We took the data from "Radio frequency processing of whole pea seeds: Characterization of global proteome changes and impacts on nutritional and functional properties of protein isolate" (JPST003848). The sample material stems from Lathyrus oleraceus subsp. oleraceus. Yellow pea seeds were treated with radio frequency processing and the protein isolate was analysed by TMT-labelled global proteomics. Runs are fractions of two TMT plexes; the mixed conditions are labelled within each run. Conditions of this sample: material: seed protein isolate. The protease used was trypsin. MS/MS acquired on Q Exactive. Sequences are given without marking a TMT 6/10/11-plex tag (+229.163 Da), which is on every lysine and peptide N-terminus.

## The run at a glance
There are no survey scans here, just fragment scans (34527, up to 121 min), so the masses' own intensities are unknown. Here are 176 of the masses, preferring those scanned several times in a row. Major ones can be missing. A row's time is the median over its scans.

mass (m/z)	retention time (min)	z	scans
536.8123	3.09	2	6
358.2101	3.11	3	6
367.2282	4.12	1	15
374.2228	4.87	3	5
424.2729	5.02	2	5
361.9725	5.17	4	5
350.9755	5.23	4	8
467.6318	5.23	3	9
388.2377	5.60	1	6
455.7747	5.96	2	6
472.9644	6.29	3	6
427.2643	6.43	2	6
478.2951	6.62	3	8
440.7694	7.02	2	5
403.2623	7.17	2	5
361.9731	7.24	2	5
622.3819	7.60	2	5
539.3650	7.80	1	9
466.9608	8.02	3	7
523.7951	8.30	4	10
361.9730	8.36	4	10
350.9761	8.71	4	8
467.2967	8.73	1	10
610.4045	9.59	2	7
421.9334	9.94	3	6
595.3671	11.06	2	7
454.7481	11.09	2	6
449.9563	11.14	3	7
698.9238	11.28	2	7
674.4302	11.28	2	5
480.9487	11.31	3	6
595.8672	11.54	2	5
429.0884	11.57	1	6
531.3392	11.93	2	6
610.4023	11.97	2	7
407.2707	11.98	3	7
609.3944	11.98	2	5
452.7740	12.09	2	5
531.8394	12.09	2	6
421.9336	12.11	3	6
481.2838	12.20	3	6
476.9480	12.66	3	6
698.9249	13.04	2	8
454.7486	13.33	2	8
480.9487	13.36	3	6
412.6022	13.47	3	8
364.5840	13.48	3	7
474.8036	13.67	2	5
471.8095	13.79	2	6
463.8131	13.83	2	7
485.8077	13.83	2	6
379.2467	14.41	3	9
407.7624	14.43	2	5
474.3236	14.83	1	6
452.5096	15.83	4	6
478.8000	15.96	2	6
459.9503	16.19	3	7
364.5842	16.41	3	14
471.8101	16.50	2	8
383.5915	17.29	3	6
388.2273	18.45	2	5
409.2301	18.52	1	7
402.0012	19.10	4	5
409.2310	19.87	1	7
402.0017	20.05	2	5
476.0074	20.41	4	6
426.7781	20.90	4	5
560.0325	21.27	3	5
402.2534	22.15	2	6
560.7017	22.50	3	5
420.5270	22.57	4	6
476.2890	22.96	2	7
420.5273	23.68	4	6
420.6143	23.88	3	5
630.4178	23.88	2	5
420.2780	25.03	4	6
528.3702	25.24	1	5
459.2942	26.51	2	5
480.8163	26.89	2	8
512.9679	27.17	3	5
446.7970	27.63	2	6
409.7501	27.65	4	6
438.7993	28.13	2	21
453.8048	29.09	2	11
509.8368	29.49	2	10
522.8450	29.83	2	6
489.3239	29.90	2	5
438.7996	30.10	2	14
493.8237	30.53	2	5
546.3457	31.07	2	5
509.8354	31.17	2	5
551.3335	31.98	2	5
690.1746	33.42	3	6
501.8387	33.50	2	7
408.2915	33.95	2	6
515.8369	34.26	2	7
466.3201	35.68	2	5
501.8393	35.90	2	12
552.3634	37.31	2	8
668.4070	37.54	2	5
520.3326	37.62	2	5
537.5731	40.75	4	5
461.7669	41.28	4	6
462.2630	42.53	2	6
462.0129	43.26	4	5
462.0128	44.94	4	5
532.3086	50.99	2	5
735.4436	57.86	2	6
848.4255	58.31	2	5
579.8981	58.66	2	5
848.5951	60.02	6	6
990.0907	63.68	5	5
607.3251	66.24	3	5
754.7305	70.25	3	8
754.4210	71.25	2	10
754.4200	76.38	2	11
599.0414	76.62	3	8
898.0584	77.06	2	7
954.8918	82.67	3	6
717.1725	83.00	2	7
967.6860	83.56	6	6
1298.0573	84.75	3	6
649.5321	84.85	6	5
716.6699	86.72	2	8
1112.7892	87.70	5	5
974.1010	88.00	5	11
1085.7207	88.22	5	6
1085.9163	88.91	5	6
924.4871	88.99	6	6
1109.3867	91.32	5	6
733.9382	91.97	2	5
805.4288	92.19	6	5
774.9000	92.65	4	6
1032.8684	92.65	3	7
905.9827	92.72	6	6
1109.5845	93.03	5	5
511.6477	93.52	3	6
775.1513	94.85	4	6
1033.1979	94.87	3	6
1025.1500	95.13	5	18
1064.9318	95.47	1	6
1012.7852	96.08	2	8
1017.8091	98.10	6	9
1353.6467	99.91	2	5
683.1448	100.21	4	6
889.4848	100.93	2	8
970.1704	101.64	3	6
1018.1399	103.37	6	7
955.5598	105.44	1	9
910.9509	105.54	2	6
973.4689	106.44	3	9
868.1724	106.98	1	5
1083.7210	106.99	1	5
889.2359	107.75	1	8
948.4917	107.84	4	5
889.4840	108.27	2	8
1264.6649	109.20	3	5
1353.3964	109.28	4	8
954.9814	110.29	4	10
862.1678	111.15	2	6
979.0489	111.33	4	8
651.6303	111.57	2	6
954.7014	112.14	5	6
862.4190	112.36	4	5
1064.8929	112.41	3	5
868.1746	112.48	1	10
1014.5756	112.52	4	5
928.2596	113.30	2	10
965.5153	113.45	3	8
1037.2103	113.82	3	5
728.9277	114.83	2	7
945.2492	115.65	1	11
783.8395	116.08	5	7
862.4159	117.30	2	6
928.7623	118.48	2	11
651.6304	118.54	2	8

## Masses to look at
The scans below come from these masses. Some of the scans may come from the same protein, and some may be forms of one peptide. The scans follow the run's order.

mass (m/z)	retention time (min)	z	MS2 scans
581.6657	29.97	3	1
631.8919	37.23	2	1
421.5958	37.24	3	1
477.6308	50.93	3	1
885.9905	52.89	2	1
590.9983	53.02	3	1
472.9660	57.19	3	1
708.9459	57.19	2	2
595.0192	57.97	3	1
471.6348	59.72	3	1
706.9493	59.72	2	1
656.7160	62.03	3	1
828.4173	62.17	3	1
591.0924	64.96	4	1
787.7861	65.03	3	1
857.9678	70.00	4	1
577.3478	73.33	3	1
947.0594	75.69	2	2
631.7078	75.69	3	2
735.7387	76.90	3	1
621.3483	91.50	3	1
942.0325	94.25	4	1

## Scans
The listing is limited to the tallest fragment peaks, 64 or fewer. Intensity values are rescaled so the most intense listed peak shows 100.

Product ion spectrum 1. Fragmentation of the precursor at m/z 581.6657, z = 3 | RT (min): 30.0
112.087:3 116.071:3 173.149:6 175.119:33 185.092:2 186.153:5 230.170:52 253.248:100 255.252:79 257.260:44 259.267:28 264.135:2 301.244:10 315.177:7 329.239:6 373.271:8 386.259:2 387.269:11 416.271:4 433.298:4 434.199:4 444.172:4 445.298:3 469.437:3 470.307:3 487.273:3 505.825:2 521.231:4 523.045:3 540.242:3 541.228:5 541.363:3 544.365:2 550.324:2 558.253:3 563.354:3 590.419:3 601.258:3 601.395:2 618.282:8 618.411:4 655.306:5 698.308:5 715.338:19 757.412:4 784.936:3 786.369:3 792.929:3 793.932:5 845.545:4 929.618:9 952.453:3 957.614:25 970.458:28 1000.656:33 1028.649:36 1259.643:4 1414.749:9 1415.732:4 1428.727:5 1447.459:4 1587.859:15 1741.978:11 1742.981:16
Putative peptide: VSKPSAPPSSGDR [0.99]
Source protein: Acetyltransferase component of pyruvate dehydrogenase complex (KIW84_045811, A0A9D5AXP6)
Fragment annotation: 230.170 intact tag; 1028.649 b6; 175.119 y1; 1000.656 a6; 970.458 y10; 957.614 b5; 715.338 y7; 1742.981 precursor; 387.269 b3++; 301.244 a1; 929.618 a5; 1414.749 y12; 618.282 y6; 329.239 b1; 698.308 y7-NH3; 541.228 internal-PPSSGD; 444.172 internal-PSSGD; 521.231 y5; 416.271 b2; 434.199 y4; 112.087 R-NH3 immonium; 563.354 b7++; 784.936 b12++; 786.369 y8; 601.258 y6-NH3; 952.453 y10-H2O; 470.307 b5-H2O++; 505.825 b6-H2O++

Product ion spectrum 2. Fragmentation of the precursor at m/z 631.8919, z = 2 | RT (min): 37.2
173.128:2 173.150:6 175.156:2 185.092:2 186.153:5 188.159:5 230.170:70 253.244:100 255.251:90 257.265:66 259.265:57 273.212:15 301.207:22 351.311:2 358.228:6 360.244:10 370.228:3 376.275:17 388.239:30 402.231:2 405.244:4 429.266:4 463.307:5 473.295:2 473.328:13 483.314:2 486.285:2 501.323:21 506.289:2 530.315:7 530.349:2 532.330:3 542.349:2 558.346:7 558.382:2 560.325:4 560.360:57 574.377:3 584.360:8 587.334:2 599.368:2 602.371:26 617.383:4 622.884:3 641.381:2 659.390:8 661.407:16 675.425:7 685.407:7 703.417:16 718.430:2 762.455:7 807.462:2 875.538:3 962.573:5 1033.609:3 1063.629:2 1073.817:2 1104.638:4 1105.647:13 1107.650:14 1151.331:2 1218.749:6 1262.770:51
Putative peptide: ASLTTPSK [0.99]
Source protein: Glutathione S-transferase dhar3 (KIW84_053562, A0A9D4WTA4)
Fragment annotation: 230.170 intact tag; 560.360 y3; 1262.770 precursor; 388.239 b2; 602.371 b4; 301.207 b1; 501.323 b3; 376.275 y1; 703.417 b5; 661.407 y4; 273.212 a1; 473.328 a3; 360.244 a2; 584.360 b4-H2O; 675.425 a5; 762.455 y5; 685.407 b5-H2O; 463.307 y2; 962.573 y7; 429.266 y6-H2O++; 875.538 y6; 574.377 a4; 622.884 precursor-H2O++; 370.228 b2-H2O; 483.314 b3-H2O; 542.349 y3-H2O

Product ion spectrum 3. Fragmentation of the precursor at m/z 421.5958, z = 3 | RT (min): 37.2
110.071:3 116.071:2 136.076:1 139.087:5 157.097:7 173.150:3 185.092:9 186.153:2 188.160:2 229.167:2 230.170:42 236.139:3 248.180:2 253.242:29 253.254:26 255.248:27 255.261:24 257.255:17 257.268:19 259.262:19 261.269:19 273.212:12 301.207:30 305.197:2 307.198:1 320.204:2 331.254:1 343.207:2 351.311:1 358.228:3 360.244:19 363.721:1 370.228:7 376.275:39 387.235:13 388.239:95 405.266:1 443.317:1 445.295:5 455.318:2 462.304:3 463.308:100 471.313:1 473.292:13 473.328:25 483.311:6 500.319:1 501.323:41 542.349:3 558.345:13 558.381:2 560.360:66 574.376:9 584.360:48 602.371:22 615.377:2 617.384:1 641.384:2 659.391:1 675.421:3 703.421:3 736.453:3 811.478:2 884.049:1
The same neutral mass as scan 2, in a different charge state and at about the same time. The peaks in common include that scan's b1, b2, b3, b4, b5, y1, y2 and y3.
Putative peptide: ASLTTPSK [0.99]
Source protein: Glutathione S-transferase dhar3 (KIW84_053562, A0A9D4WTA4)
Fragment annotation: 463.308 y2; 388.239 b2; 560.360 y3; 584.360 b4-H2O; 230.170 intact tag; 501.323 b3; 376.275 y1; 301.207 b1; 473.328 a3; 602.371 b4; 360.244 a2; 273.212 a1; 185.092 internal-PS; 574.376 a4; 370.228 b2-H2O; 157.097 internal-PS-CO; 483.311 b3-H2O; 445.295 y2-H2O; 542.349 y3-H2O; 703.421 b5; 675.421 a5

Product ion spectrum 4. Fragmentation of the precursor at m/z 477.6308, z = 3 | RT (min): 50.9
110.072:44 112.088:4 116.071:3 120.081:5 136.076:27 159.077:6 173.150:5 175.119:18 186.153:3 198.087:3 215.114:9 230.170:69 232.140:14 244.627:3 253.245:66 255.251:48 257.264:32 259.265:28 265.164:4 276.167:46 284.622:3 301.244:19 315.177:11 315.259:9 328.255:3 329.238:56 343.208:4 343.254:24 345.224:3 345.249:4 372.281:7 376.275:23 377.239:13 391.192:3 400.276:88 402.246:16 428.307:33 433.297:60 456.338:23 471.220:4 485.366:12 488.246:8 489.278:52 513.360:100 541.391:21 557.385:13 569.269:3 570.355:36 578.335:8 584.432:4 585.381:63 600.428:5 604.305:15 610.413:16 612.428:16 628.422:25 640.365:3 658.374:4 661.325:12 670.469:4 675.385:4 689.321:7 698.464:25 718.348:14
Putative peptide: LLELYHGK [0.99]
Source protein: Glutamate--cysteine ligase (KIW84_070891, A0A9D4VHD1)
Fragment annotation: 230.170 intact tag; 585.381 b3; 433.297 y2; 110.072 H immonium; 570.355 y3; 136.076 Y immonium; 698.464 b4; 343.254 b1; 376.275 y1; 456.338 b2; 557.385 a3; 315.259 a1; 670.469 a4

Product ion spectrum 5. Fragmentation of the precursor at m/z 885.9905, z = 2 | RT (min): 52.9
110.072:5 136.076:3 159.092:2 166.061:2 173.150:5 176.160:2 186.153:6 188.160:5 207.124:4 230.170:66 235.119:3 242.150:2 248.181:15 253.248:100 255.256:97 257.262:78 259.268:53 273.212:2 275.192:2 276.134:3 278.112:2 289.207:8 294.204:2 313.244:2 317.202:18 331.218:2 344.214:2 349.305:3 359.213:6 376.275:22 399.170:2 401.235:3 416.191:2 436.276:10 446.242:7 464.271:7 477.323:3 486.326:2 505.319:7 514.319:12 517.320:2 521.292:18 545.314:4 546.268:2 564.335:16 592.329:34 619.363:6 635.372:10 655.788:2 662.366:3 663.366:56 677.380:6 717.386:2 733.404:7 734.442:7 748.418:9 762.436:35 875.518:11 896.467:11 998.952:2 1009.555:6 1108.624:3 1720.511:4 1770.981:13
Putative peptide: SFGAAVIYNNEK [0.99]
Source protein: Aquaporin PIP2-1 (KIW84_031660, A0A9D4XTM5)
Fragment annotation: 230.170 intact tag; 663.366 b5; 762.436 b6; 592.329 b4; 376.275 y1; 521.292 b3; 317.202 b1; 564.335 a4; 1770.981 precursor; 875.518 b7; 896.467 y5; 436.276 a2; 635.372 a5; 289.207 a1; 733.404 y4; 734.442 a6; 464.271 b2; 505.319 y2; 619.363 y3; 1009.555 y6; 276.134 internal-FGA; 136.076 Y immonium; 1108.624 y7; 242.150 internal-AAV

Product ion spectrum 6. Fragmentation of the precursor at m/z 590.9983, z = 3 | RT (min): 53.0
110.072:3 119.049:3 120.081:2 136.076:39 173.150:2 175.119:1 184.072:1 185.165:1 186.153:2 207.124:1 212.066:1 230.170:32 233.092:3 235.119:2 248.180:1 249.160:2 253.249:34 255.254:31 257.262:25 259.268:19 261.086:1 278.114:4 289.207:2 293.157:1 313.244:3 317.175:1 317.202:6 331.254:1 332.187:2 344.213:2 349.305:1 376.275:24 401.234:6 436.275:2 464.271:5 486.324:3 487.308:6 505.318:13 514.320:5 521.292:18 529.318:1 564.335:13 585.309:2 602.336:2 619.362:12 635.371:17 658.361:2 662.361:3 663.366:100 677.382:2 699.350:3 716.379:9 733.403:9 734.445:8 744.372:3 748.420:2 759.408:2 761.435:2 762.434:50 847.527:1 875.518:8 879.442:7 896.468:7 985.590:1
The same neutral mass as scan 5, at another charge and at about the same time. The peaks in common include scan 5's b5, b6, b7, y1, y2, y3, y4 and y5.
Putative peptide: SFGAAVIYNNEK [0.99]
Source protein: Aquaporin PIP2-1 (KIW84_031660, A0A9D4XTM5)
Fragment annotation: 663.366 b5; 762.434 b6; 136.076 Y immonium; 230.170 intact tag; 376.275 y1; 521.292 b3; 635.371 a5; 505.318 y2; 619.362 y3; 733.403 y4; 716.379 y4-NH3; 875.518 b7; 896.468 y5; 879.442 y5-NH3; 317.202 b1; 487.308 y2-H2O; 464.271 b2; 278.114 internal-YN; 602.336 y3-NH3; 120.081 F immonium; 436.275 a2; 289.207 a1; 847.527 a7

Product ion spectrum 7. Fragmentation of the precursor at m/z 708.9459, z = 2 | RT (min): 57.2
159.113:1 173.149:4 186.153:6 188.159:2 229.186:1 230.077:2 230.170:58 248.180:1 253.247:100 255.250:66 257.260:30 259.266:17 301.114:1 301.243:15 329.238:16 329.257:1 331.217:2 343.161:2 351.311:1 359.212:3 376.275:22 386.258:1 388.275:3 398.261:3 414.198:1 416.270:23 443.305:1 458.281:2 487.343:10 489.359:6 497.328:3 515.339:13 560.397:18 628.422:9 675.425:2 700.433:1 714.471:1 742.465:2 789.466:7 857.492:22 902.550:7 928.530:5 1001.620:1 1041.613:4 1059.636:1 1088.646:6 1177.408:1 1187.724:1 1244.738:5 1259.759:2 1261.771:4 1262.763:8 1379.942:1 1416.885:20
Putative peptide: VSVLNDALK [0.99]
Source protein: 40S ribosomal protein S15a-1 (KIW84_065681, A0A9D4WHI9)
Fragment annotation: 230.170 intact tag; 416.270 b2; 376.275 y1; 857.492 b6; 1416.885 precursor; 560.397 y3; 329.238 b1; 301.243 a1; 515.339 b3; 487.343 a3; 628.422 b4; 789.466 y5; 902.550 y6; 1088.646 y8; 489.359 y2; 928.530 b7; 1041.613 b8; 388.275 a2; 398.261 b2-H2O; 497.328 b3-H2O; 742.465 b5; 675.425 y4; 343.161 internal-LND; 301.114 internal-NDA; 700.433 precursor-NH3++; 1001.620 y7; 714.471 a5; 414.198 internal-LNDA

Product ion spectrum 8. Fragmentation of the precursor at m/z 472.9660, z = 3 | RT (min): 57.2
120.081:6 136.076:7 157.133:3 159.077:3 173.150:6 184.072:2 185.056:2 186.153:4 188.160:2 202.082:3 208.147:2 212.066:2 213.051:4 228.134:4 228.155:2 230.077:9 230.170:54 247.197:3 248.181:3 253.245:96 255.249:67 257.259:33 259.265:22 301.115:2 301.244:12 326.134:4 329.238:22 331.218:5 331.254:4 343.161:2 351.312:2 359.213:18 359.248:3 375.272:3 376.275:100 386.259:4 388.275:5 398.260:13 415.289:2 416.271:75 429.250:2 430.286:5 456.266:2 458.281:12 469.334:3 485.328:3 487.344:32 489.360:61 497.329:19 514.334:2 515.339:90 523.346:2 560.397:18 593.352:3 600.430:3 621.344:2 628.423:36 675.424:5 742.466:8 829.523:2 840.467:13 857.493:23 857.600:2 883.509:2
Same neutral mass as scan 7, at another charge and at about the same time. Recurring here: that scan's b3, b4, b5, b6, y1, y2, y3 and y4.
Putative peptide: VSVLNDALK [0.99]
Source protein: 40S ribosomal protein S15a-1 (KIW84_065681, A0A9D4WHI9)
Fragment annotation: 376.275 y1; 515.339 b3; 416.271 b2; 489.360 y2; 230.170 intact tag; 628.423 b4; 487.344 a3; 857.493 b6; 329.238 b1; 497.329 b3-H2O; 560.397 y3; 840.467 b6-NH3; 398.260 b2-H2O; 301.244 a1; 230.077 internal-ND; 742.466 b5; 675.424 y4; 388.275 a2; 228.134 internal-LN; 202.082 internal-ND-CO; 600.430 a4; 359.248 y1-NH3; 343.161 internal-LND; 301.115 internal-NDA

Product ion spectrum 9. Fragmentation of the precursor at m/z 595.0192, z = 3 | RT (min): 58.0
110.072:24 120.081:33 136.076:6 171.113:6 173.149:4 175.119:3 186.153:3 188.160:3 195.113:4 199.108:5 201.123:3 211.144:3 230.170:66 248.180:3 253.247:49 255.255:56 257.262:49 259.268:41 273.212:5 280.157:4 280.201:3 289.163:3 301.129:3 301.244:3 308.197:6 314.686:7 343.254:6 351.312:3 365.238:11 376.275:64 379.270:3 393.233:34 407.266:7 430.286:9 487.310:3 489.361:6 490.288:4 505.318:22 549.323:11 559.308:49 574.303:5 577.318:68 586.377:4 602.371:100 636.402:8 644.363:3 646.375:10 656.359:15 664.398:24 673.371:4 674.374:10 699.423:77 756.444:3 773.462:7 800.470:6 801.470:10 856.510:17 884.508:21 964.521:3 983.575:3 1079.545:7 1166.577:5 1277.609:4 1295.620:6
Putative peptide: YPSPPLVTPPEK [0.99]
Source protein: Glutathione S-transferase dhar3 (KIW84_053562, A0A9D4WTA4)
Fragment annotation: 602.371 y3; 699.423 y4; 577.318 b3; 230.170 intact tag; 376.275 y1; 559.308 b3-H2O; 393.233 b1; 505.318 y2; 884.508 b6; 856.510 a6; 656.359 b4-H2O; 365.238 a1; 549.323 a3; 674.374 b4; 646.375 a4; 407.266 internal-PPLV; 308.197 internal-PPL; 136.076 Y immonium; 800.470 y5; 171.113 internal-TP-CO; 199.108 internal-TP; 195.113 internal-PP; 490.288 b2; 201.123 internal-VT; 983.575 b7; 211.144 internal-PL; 487.310 y2-H2O

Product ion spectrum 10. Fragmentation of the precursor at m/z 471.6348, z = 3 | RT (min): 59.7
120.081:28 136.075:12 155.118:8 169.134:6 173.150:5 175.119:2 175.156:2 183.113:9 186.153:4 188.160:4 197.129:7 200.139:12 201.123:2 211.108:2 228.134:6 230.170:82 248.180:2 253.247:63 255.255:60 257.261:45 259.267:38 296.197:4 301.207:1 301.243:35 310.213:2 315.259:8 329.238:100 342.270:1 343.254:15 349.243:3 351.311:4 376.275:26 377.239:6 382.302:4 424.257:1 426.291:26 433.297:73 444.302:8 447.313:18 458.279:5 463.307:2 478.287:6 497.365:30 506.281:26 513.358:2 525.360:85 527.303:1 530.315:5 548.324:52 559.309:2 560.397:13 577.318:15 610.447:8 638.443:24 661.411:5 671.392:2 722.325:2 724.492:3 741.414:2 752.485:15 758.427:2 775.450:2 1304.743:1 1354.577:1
Putative peptide: VPVINIDGK [0.99]
Source protein: Glutathione S-transferase dhar3 (KIW84_053562, A0A9D4WTA4)
Fragment annotation: 329.238 b1; 525.360 b3; 230.170 intact tag; 433.297 y2; 548.324 y3; 301.243 a1; 497.365 a3; 376.275 y1; 426.291 b2; 638.443 b4; 752.485 b5; 200.139 internal-IN-CO; 610.447 a4; 197.129 internal-PV; 169.134 internal-PV-CO; 228.134 internal-IN; 661.411 y4; 530.315 y3-H2O; 724.492 a5; 775.450 y5; 310.213 internal-PVI; 758.427 y5-NH3; 424.257 internal-PVIN

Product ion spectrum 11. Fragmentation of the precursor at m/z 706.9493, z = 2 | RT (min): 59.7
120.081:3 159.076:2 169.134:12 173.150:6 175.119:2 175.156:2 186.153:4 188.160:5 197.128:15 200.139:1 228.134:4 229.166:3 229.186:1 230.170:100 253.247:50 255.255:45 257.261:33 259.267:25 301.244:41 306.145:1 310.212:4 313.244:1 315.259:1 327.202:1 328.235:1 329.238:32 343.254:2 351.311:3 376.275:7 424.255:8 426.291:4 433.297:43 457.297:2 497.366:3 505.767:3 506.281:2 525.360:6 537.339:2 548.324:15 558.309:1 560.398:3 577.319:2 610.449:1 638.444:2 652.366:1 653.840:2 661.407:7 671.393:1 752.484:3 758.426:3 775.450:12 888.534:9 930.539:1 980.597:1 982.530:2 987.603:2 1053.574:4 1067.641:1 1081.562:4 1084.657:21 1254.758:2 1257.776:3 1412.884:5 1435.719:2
Same neutral mass as scan 10, in a different charge state and at about the same time. Recurring here: scan 10's b3, b4, b5, y1, y2, y3, y4 and y5.
Putative peptide: VPVINIDGK [0.99]
Source protein: Glutathione S-transferase dhar3 (KIW84_053562, A0A9D4WTA4)
Fragment annotation: 230.170 intact tag; 433.297 y2; 301.244 a1; 329.238 b1; 1084.657 y8; 548.324 y3; 775.450 y5; 888.534 y6; 424.255 internal-PVIN; 661.407 y4; 376.275 y1; 525.360 b3; 1412.884 precursor; 310.212 internal-PVI; 426.291 b2; 497.366 a3; 752.484 b5; 758.426 y5-NH3; 638.444 b4; 987.603 y7; 537.339 internal-PVINI; 610.449 a4; 652.366 internal-PVINID; 327.202 internal-VIN; 980.597 b7

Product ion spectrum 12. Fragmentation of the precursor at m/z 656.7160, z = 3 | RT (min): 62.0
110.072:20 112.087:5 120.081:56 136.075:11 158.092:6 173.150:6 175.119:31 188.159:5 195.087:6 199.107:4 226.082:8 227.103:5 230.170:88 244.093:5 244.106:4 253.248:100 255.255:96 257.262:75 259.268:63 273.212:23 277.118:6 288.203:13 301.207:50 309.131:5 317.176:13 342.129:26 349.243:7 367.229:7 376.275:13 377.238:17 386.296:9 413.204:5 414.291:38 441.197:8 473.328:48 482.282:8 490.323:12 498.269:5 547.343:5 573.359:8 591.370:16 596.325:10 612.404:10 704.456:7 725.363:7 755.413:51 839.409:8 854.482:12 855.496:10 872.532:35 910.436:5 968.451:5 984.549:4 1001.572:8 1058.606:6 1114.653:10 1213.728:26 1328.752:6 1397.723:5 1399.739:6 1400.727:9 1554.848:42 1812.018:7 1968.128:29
Putative peptide: ALPEDVIEGWRPK [0.99]
Source protein: Glutathione S-transferase dhar3 (KIW84_053562, A0A9D4WTA4)
Fragment annotation: 230.170 intact tag; 755.413 b5; 301.207 b1; 473.328 y2; 1554.848 y11; 414.291 b2; 872.532 y5; 1968.128 precursor; 342.129 internal-PED; 1213.728 y8; 273.212 a1; 376.275 y1; 854.482 b6; 612.404 y3-NH3; 1114.653 y7; 855.496 y5-NH3; 386.296 a2; 1001.572 y6; 441.197 internal-PEDV; 1328.752 y9; 112.087 R-NH3 immonium; 984.549 y6-NH3

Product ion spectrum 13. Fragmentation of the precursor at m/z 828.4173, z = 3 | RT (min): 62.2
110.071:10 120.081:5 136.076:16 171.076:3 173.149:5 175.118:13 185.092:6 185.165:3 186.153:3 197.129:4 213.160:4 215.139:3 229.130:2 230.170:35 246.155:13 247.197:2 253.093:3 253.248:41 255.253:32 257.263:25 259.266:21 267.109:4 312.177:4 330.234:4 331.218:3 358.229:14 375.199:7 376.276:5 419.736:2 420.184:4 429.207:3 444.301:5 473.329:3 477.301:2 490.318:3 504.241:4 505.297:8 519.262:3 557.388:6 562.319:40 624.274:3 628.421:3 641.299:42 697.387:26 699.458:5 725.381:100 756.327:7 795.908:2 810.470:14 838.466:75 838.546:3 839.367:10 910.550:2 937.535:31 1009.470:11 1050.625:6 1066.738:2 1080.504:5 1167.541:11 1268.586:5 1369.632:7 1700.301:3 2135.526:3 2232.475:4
Putative peptide: QFGYIVLTTSAGIM(+15.99)DHEEAR [0.99]
Source protein: 40S ribosomal protein S15a-1 (KIW84_065681, A0A9D4WHI9)
Fragment annotation: 725.381 b4; 838.466 b5; 641.299 y5; 562.319 b3; 230.170 intact tag; 937.535 b6; 697.387 a4; 136.076 Y immonium; 358.229 b1; 810.470 a5; 175.118 y1; 246.155 y2; 1167.541 y11-CH4SO; 1009.470 y9-CH4SO; 110.071 H immonium; 839.367 y7-CH4SO; 505.297 b2; 375.199 y3; 1369.632 y13-CH4SO; 756.327 y6; 1050.625 b7; 1080.504 y10-CH4SO; 120.081 F immonium; 1268.586 y12-CH4SO; 197.129 internal-LT-H2O; 330.234 a1; 267.109 internal-HE; 213.160 internal-IV; 504.241 y4; 253.093 internal-DH; 624.274 y5-NH3; 215.139 internal-LT; 185.165 internal-IV-CO; 477.301 a2; 229.130 y2-NH3

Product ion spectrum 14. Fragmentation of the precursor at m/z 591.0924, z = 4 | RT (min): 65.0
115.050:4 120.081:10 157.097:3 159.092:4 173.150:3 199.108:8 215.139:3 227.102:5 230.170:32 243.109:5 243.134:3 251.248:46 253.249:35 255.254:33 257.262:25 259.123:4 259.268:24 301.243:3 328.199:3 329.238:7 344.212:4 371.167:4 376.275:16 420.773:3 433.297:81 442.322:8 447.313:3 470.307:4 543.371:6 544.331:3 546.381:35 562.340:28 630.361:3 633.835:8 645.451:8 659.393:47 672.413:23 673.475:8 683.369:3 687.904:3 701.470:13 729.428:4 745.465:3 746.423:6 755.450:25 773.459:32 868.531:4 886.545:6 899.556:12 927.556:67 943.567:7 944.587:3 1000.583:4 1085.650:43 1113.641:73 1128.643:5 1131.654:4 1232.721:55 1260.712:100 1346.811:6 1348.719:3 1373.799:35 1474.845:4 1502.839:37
Putative peptide: NKPEWFLEISPEGK [0.99]
Source protein: Glutathione S-transferase dhar3 (KIW84_053562, A0A9D4WTA4)
Fragment annotation: 1260.712 b6; 433.297 y2; 1113.641 b5; 927.556 b4; 1232.721 a6; 659.393 y4; 1085.650 a5; 1502.839 b8; 1373.799 b7; 230.170 intact tag; 562.340 y3; 376.275 y1; 701.470 b2; 120.081 F immonium; 199.108 internal-PE-CO; 673.475 a2; 746.423 y5; 227.102 internal-PE; 1474.845 a8; 344.212 b1; 159.092 W immonium; 215.139 internal-LE-CO; 243.134 internal-LE; 544.331 y3-H2O
Likely also present: VITETLGGQVLGK/3 at m/z 591.70, with 442.322 b2; 543.371 b3; 546.381 y3; 645.451 y4; 672.413 b4; 773.459 b5; 886.545 b6; 943.567 b7; 1000.583 b8; 1128.643 b9

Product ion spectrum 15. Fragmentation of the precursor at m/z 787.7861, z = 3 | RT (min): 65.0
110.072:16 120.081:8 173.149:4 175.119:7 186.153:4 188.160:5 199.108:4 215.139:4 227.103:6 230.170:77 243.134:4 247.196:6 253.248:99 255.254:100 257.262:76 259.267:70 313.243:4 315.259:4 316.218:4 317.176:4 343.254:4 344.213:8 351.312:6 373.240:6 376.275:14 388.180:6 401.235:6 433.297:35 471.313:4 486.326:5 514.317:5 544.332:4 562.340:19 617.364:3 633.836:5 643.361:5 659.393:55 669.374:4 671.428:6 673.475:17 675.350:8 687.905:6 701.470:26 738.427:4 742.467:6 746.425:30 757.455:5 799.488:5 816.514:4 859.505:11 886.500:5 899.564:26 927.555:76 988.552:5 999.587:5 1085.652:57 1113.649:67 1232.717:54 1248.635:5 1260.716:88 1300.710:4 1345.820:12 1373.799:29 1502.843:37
Same neutral mass as scan 14, in a different charge state and at about the same time. The peaks in common include scan 14's b6, b7, b8, y1, y2, y3, y4 and y5.
Putative peptide: NKPEWFLEISPEGK [0.99]
Source protein: Glutathione S-transferase dhar3 (KIW84_053562, A0A9D4WTA4)
Fragment annotation: 1260.716 b6; 230.170 intact tag; 1113.649 b5; 1085.652 a5; 659.393 y4; 1232.717 a6; 1502.843 b8; 433.297 y2; 746.425 y5; 1373.799 b7; 701.470 b2; 562.340 y3; 673.475 a2; 376.275 y1; 859.505 y6; 120.081 F immonium; 344.213 b1; 227.103 internal-PE; 988.552 y7; 199.108 internal-PE-CO; 215.139 internal-LE-CO; 544.332 y3-H2O; 243.134 internal-LE; 316.218 a1
Likely also present: IQSLAGQHSDVLESLSPVVR/3 at m/z 788.78, with 175.119 y1; 471.313 b2; 671.428 b4; 742.467 b5; 757.455 y7; 799.488 b6; 886.500 y8; 999.587 y9; 1300.710 y12

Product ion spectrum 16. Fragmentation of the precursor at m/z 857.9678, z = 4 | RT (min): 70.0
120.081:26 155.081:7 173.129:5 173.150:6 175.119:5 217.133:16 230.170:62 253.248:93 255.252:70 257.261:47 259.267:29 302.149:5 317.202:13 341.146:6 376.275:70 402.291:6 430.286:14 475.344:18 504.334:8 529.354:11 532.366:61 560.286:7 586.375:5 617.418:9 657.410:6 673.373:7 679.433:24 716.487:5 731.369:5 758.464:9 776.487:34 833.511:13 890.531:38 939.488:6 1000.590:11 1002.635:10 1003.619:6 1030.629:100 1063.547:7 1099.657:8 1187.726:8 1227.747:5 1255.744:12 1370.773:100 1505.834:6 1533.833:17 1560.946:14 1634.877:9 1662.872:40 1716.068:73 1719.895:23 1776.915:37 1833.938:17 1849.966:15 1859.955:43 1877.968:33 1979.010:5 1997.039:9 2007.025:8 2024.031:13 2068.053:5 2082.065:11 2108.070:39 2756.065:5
Putative peptide: ENSLKPQDYEGGTFTVSNLGGPFGVK [0.99]
Source protein: Acetyltransferase component of pyruvate dehydrogenase complex (KIW84_045811, A0A9D5AXP6)
Fragment annotation: 1030.629 b5; 1370.773 b8; 376.275 y1; 230.170 intact tag; 532.366 y3; 1859.955 b13-H2O; 1662.872 b10; 2108.070 b15-H2O; 890.531 y7; 1776.915 b12; 776.487 y5; 1877.968 b13; 120.081 F immonium; 679.433 y4; 1719.895 b11; 475.344 y2; 1533.833 b9; 1849.966 a13; 833.511 y6; 1255.744 b7; 1002.635 a5; 1634.877 a10; 2007.025 b14-H2O; 673.373 b4; 155.081 internal-GP; 560.286 b3; 1063.547 b15++; 1505.834 a9; 939.488 b13++; 1003.619 y8; 341.146 internal-PQD; 1227.747 a7; 302.149 internal-GPF
Likely also present: SIVGATLEVIQK/2 at m/z 858.54, with 430.286 b2; 504.334 y2; 529.354 b3; 586.375 b4; 617.418 y3; 657.410 b5; 716.487 y4; 758.464 b6; 1000.590 b8; 1099.657 b9; 1187.726 y9

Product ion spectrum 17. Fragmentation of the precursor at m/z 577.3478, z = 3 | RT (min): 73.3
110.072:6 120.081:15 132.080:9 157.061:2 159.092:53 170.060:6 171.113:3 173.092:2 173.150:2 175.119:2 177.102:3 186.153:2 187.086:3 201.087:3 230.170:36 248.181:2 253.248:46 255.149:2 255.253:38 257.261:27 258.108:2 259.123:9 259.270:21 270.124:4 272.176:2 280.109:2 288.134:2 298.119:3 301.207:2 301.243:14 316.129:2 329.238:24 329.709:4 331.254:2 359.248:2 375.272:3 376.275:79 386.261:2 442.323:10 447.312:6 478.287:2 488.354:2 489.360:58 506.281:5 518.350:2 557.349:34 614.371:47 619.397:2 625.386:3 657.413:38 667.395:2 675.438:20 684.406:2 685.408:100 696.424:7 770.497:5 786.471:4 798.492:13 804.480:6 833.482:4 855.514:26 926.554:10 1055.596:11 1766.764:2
Putative peptide: VIDGAIGAEWLK [0.99]
Source protein: Acetyltransferase component of pyruvate dehydrogenase complex (KIW84_045811, A0A9D5AXP6)
Fragment annotation: 685.408 b5; 376.275 y1; 489.360 y2; 159.092 W immonium; 614.371 b4; 657.413 a5; 230.170 intact tag; 557.349 b3; 855.514 b7; 329.238 b1; 675.438 y3; 301.243 a1; 798.492 b6; 1055.596 b9; 926.554 b8; 442.323 b2; 804.480 y4; 770.497 a6; 329.709 y3-NH3++; 786.471 y4-H2O; 201.087 internal-AE; 171.113 internal-IG; 298.119 internal-EW-H2O; 173.092 internal-AE-CO; 667.395 b5-H2O; 359.248 y1-NH3; 258.108 internal-GAE; 288.134 internal-EW-CO; 316.129 internal-EW
Likely also present: APVQAHFGELDNFVGFSDVTAAK/5 at m/z 576.51, with 447.312 y2; 518.350 y3; 619.397 y4; 625.386 b4; 696.424 b5; 833.482 b6

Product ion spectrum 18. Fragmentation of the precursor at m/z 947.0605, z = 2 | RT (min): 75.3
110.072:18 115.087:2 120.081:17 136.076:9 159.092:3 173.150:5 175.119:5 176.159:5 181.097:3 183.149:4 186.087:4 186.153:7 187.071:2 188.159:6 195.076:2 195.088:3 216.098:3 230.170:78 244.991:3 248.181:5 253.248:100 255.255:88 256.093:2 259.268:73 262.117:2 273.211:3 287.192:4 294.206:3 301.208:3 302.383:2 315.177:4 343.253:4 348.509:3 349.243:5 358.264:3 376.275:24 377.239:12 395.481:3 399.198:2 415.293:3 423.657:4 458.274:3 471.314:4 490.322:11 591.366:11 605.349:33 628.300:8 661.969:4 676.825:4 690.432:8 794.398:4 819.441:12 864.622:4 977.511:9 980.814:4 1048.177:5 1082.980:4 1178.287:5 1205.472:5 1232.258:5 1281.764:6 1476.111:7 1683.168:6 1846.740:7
Putative peptide: FLDVDTGIIVTNK [0.99]
Source protein: Ca(2+)-binding ATP:ADP antiporter sal1 (KIW84_072253, A0A9D4VLR6)
Fragment annotation: 230.170 intact tag; 605.349 b3; 376.275 y1; 120.081 F immonium; 819.441 b5; 377.239 b1; 591.366 y3; 490.322 b2; 977.511 b7; 690.432 y4; 349.243 a1; 358.264 y1-H2O

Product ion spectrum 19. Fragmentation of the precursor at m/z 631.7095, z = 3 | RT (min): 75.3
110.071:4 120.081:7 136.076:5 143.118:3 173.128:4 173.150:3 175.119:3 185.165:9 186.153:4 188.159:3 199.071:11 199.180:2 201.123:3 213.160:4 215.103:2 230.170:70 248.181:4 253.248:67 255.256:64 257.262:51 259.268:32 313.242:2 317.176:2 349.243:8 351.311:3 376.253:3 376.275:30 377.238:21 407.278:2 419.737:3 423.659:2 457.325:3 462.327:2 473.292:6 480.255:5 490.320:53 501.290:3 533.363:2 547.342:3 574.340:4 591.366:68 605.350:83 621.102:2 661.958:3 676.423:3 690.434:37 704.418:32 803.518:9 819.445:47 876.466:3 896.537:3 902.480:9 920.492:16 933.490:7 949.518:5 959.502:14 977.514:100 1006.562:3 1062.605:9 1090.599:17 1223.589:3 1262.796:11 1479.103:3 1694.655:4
Same neutral mass as scan 18, in a different charge state and at about the same time. Shared peaks include scan 18's b1, b2, b3, b5, b7, y1, y3 and y4.
Putative peptide: FLDVDTGIIVTNK [0.99]
Source protein: Ca(2+)-binding ATP:ADP antiporter sal1 (KIW84_072253, A0A9D4VLR6)
Fragment annotation: 977.514 b7; 605.350 b3; 230.170 intact tag; 591.366 y3; 490.320 b2; 819.445 b5; 690.434 y4; 704.418 b4; 376.275 y1; 377.238 b1; 1090.599 b8; 920.492 b6; 959.502 b7-H2O; 1062.605 a8; 902.480 b6-H2O; 803.518 y5; 185.165 internal-IV-CO; 349.243 a1; 120.081 F immonium; 473.292 y2-NH3; 949.518 a7; 173.128 internal-VT-CO; 213.160 internal-IV; 574.340 y3-NH3; 676.423 a4; 201.123 internal-VT; 215.103 internal-DV; 462.327 a2

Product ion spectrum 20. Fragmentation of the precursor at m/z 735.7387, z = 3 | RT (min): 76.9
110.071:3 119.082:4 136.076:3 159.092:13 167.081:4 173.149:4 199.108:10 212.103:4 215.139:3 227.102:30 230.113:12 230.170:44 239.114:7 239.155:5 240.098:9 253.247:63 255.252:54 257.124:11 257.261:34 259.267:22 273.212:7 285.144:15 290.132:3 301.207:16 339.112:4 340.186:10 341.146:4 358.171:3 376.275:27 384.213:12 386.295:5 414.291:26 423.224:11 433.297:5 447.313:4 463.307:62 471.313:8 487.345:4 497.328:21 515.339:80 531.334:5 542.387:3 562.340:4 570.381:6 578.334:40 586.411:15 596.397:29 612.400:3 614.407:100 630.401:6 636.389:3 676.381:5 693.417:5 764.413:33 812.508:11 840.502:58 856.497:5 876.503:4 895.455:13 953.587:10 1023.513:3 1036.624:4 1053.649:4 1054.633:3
Putative peptide: ALTVPELTQQMWDSK [0.99]
Source protein: Tubulin beta-3 chain (TUBB3, P29502)
Fragment annotation: 614.407 b4; 515.339 b3; 463.307 y2; 840.502 b6; 230.170 intact tag; 578.334 y3; 764.413 y4; 227.102 internal-PE; 596.397 b4-H2O; 376.275 y1; 414.291 b2; 497.328 b3-H2O; 301.207 b1; 586.411 a4; 159.092 W immonium; 895.455 y5; 230.113 internal-TQ; 812.508 a6; 257.124 internal-QQ; 340.186 internal-PEL; 953.587 b7; 199.108 internal-PE-CO; 273.212 a1; 386.295 a2; 487.345 a3; 212.103 internal-TQ-H2O; 1036.624 b8-H2O; 215.139 internal-LT; 1023.513 y6; 358.171 internal-TQQ; 1054.633 b8

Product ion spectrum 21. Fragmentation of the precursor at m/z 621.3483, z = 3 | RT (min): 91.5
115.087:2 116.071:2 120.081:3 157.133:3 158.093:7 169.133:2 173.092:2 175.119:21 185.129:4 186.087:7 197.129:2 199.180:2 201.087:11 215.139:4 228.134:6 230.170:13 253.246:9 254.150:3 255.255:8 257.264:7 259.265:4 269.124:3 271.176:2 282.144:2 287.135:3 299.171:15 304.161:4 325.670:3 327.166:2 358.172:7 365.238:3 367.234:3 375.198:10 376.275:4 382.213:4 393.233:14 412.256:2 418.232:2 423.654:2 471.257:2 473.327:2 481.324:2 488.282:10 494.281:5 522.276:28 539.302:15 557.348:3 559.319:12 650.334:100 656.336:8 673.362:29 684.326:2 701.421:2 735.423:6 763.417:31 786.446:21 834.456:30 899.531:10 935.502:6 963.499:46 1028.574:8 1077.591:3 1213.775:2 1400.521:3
Putative peptide: YEQIAELLNAIAER [0.99]
Source protein: Glutamate--cysteine ligase (KIW84_070891, A0A9D4VHD1)
Fragment annotation: 650.334 b3; 963.499 b6; 763.417 b4; 834.456 b5; 673.362 y6; 522.276 b2; 175.119 y1; 786.446 y7; 299.171 internal-LNA; 393.233 b1; 230.170 intact tag; 559.319 y5; 201.087 internal-AE; 375.198 y3; 488.282 y4; 899.531 y8; 1028.574 y9; 656.336 y6-NH3; 186.087 internal-NA; 358.172 y3-NH3; 158.093 y1-NH3; 228.134 internal-LN; 935.502 a6; 735.423 a4; 494.281 a2; 304.161 y2; 185.129 internal-IA; 365.238 a1; 287.135 y2-NH3; 157.133 internal-IA-CO; 173.092 internal-AE-CO; 471.257 y4-NH3; 412.256 internal-LLNA

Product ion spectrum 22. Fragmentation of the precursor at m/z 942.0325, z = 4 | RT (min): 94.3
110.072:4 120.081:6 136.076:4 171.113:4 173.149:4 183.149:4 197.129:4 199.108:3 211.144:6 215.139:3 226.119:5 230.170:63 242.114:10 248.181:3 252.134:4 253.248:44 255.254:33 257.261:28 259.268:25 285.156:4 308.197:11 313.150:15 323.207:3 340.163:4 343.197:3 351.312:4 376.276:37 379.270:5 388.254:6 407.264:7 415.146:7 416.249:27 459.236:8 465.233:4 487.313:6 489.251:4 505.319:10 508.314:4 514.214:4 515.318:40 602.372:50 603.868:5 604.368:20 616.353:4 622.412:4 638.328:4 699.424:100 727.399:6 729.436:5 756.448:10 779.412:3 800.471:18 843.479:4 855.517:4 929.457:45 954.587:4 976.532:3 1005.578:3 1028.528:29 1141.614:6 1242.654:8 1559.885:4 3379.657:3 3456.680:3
Relative to scan 9, the neutral mass is about 1982.07 Da heavier. Recurring here: that scan's y1, y2, y3, y4 and y5.
Putative peptide: WVPDSDVITQILEEKYPSPPLVTPPEK [0.99]
Source protein: Glutathione S-transferase dhar3 (KIW84_053562, A0A9D4WTA4)
Fragment annotation: 699.424 y4; 230.170 intact tag; 602.372 y3; 929.457 b6; 515.318 b2; 376.276 y1; 1028.528 b7; 416.249 b1; 800.471 y5; 308.197 internal-PPL; 505.319 y2; 1242.654 b9; 407.264 internal-PPLV; 415.146 internal-PDSD; 1141.614 b8; 211.144 internal-PL; 727.399 b4; 388.254 a1; 487.313 y2-H2O; 603.868 y9++; 729.436 internal-LEEK; 616.353 internal-EEK; 136.076 Y immonium; 514.214 internal-PDSDV; 183.149 internal-PL-CO; 197.129 internal-VP; 508.314 internal-PPLVT; 171.113 internal-TP-CO; 199.108 internal-TP; 343.197 internal-ITQ; 779.412 internal-EEKY; 215.139 internal-IT

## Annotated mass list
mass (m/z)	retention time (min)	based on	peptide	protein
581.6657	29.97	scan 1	VSKPSAPPSSGDR	Acetyltransferase component of pyruvate dehydrogenase complex (A0A9D5AXP6)
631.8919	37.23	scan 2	ASLTTPSK	Glutathione S-transferase dhar3 (A0A9D4WTA4)
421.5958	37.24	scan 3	ASLTTPSK	Glutathione S-transferase dhar3 (A0A9D4WTA4)
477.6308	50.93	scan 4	LLELYHGK	Glutamate--cysteine ligase (A0A9D4VHD1)
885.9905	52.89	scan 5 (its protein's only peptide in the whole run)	SFGAAVIYNNEK	Aquaporin PIP2-1 (A0A9D4XTM5) (rests on one peptide)
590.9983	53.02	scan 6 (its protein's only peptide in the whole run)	SFGAAVIYNNEK	Aquaporin PIP2-1 (A0A9D4XTM5) (rests on one peptide)
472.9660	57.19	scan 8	VSVLNDALK	40S ribosomal protein S15a-1 (A0A9D4WHI9)
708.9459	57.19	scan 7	VSVLNDALK	40S ribosomal protein S15a-1 (A0A9D4WHI9)
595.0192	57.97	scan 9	YPSPPLVTPPEK	Glutathione S-transferase dhar3 (A0A9D4WTA4)
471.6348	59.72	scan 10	VPVINIDGK	Glutathione S-transferase dhar3 (A0A9D4WTA4)
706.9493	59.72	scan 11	VPVINIDGK	Glutathione S-transferase dhar3 (A0A9D4WTA4)
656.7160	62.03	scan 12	ALPEDVIEGWRPK	Glutathione S-transferase dhar3 (A0A9D4WTA4)
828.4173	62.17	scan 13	QFGYIVLTTSAGIM(+15.99)DHEEAR	40S ribosomal protein S15a-1 (A0A9D4WHI9)
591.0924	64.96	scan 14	NKPEWFLEISPEGK	Glutathione S-transferase dhar3 (A0A9D4WTA4)
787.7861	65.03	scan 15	NKPEWFLEISPEGK	Glutathione S-transferase dhar3 (A0A9D4WTA4)
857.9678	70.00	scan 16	ENSLKPQDYEGGTFTVSNLGGPFGVK	Acetyltransferase component of pyruvate dehydrogenase complex (A0A9D5AXP6)
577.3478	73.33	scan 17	VIDGAIGAEWLK	Acetyltransferase component of pyruvate dehydrogenase complex (A0A9D5AXP6)
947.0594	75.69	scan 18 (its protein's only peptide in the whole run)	FLDVDTGIIVTNK	Ca(2+)-binding ATP:ADP antiporter sal1 (A0A9D4VLR6) (rests on one peptide)
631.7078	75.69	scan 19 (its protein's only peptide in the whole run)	FLDVDTGIIVTNK	Ca(2+)-binding ATP:ADP antiporter sal1 (A0A9D4VLR6) (rests on one peptide)
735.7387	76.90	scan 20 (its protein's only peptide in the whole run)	ALTVPELTQQMWDSK	TUBB3 (rests on one peptide)
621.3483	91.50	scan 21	YEQIAELLNAIAER	Glutamate--cysteine ligase (A0A9D4VHD1)
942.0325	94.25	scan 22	WVPDSDVITQILEEKYPSPPLVTPPEK	Glutathione S-transferase dhar3 (A0A9D4WTA4)

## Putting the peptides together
- Scans 1, 16 and 17: 3 peptides of Acetyltransferase component of pyruvate dehydrogenase complex (KIW84_045811, A0A9D5AXP6). These scans cover residues 243-255, 450-475 and 523-534 of its 548 residues.
- Scans 2, 3, 9, 10, 11, 12, 14, 15 and 22: 6 peptides of Glutathione S-transferase dhar3 (KIW84_053562, A0A9D4WTA4). These scans cover residues 61-68, 98-147 and 249-261 of its 264 residues.
- Scans 4 and 21: 2 peptides of Glutamate--cysteine ligase (KIW84_070891, A0A9D4VHD1). These scans cover residues 106-119 and 478-485 of its 499 residues.
- Scans 7, 8 and 13: 2 peptides of 40S ribosomal protein S15a-1 (KIW84_065681, A0A9D4WHI9). These scans cover residues 4-12 and 98-117 of its 130 residues.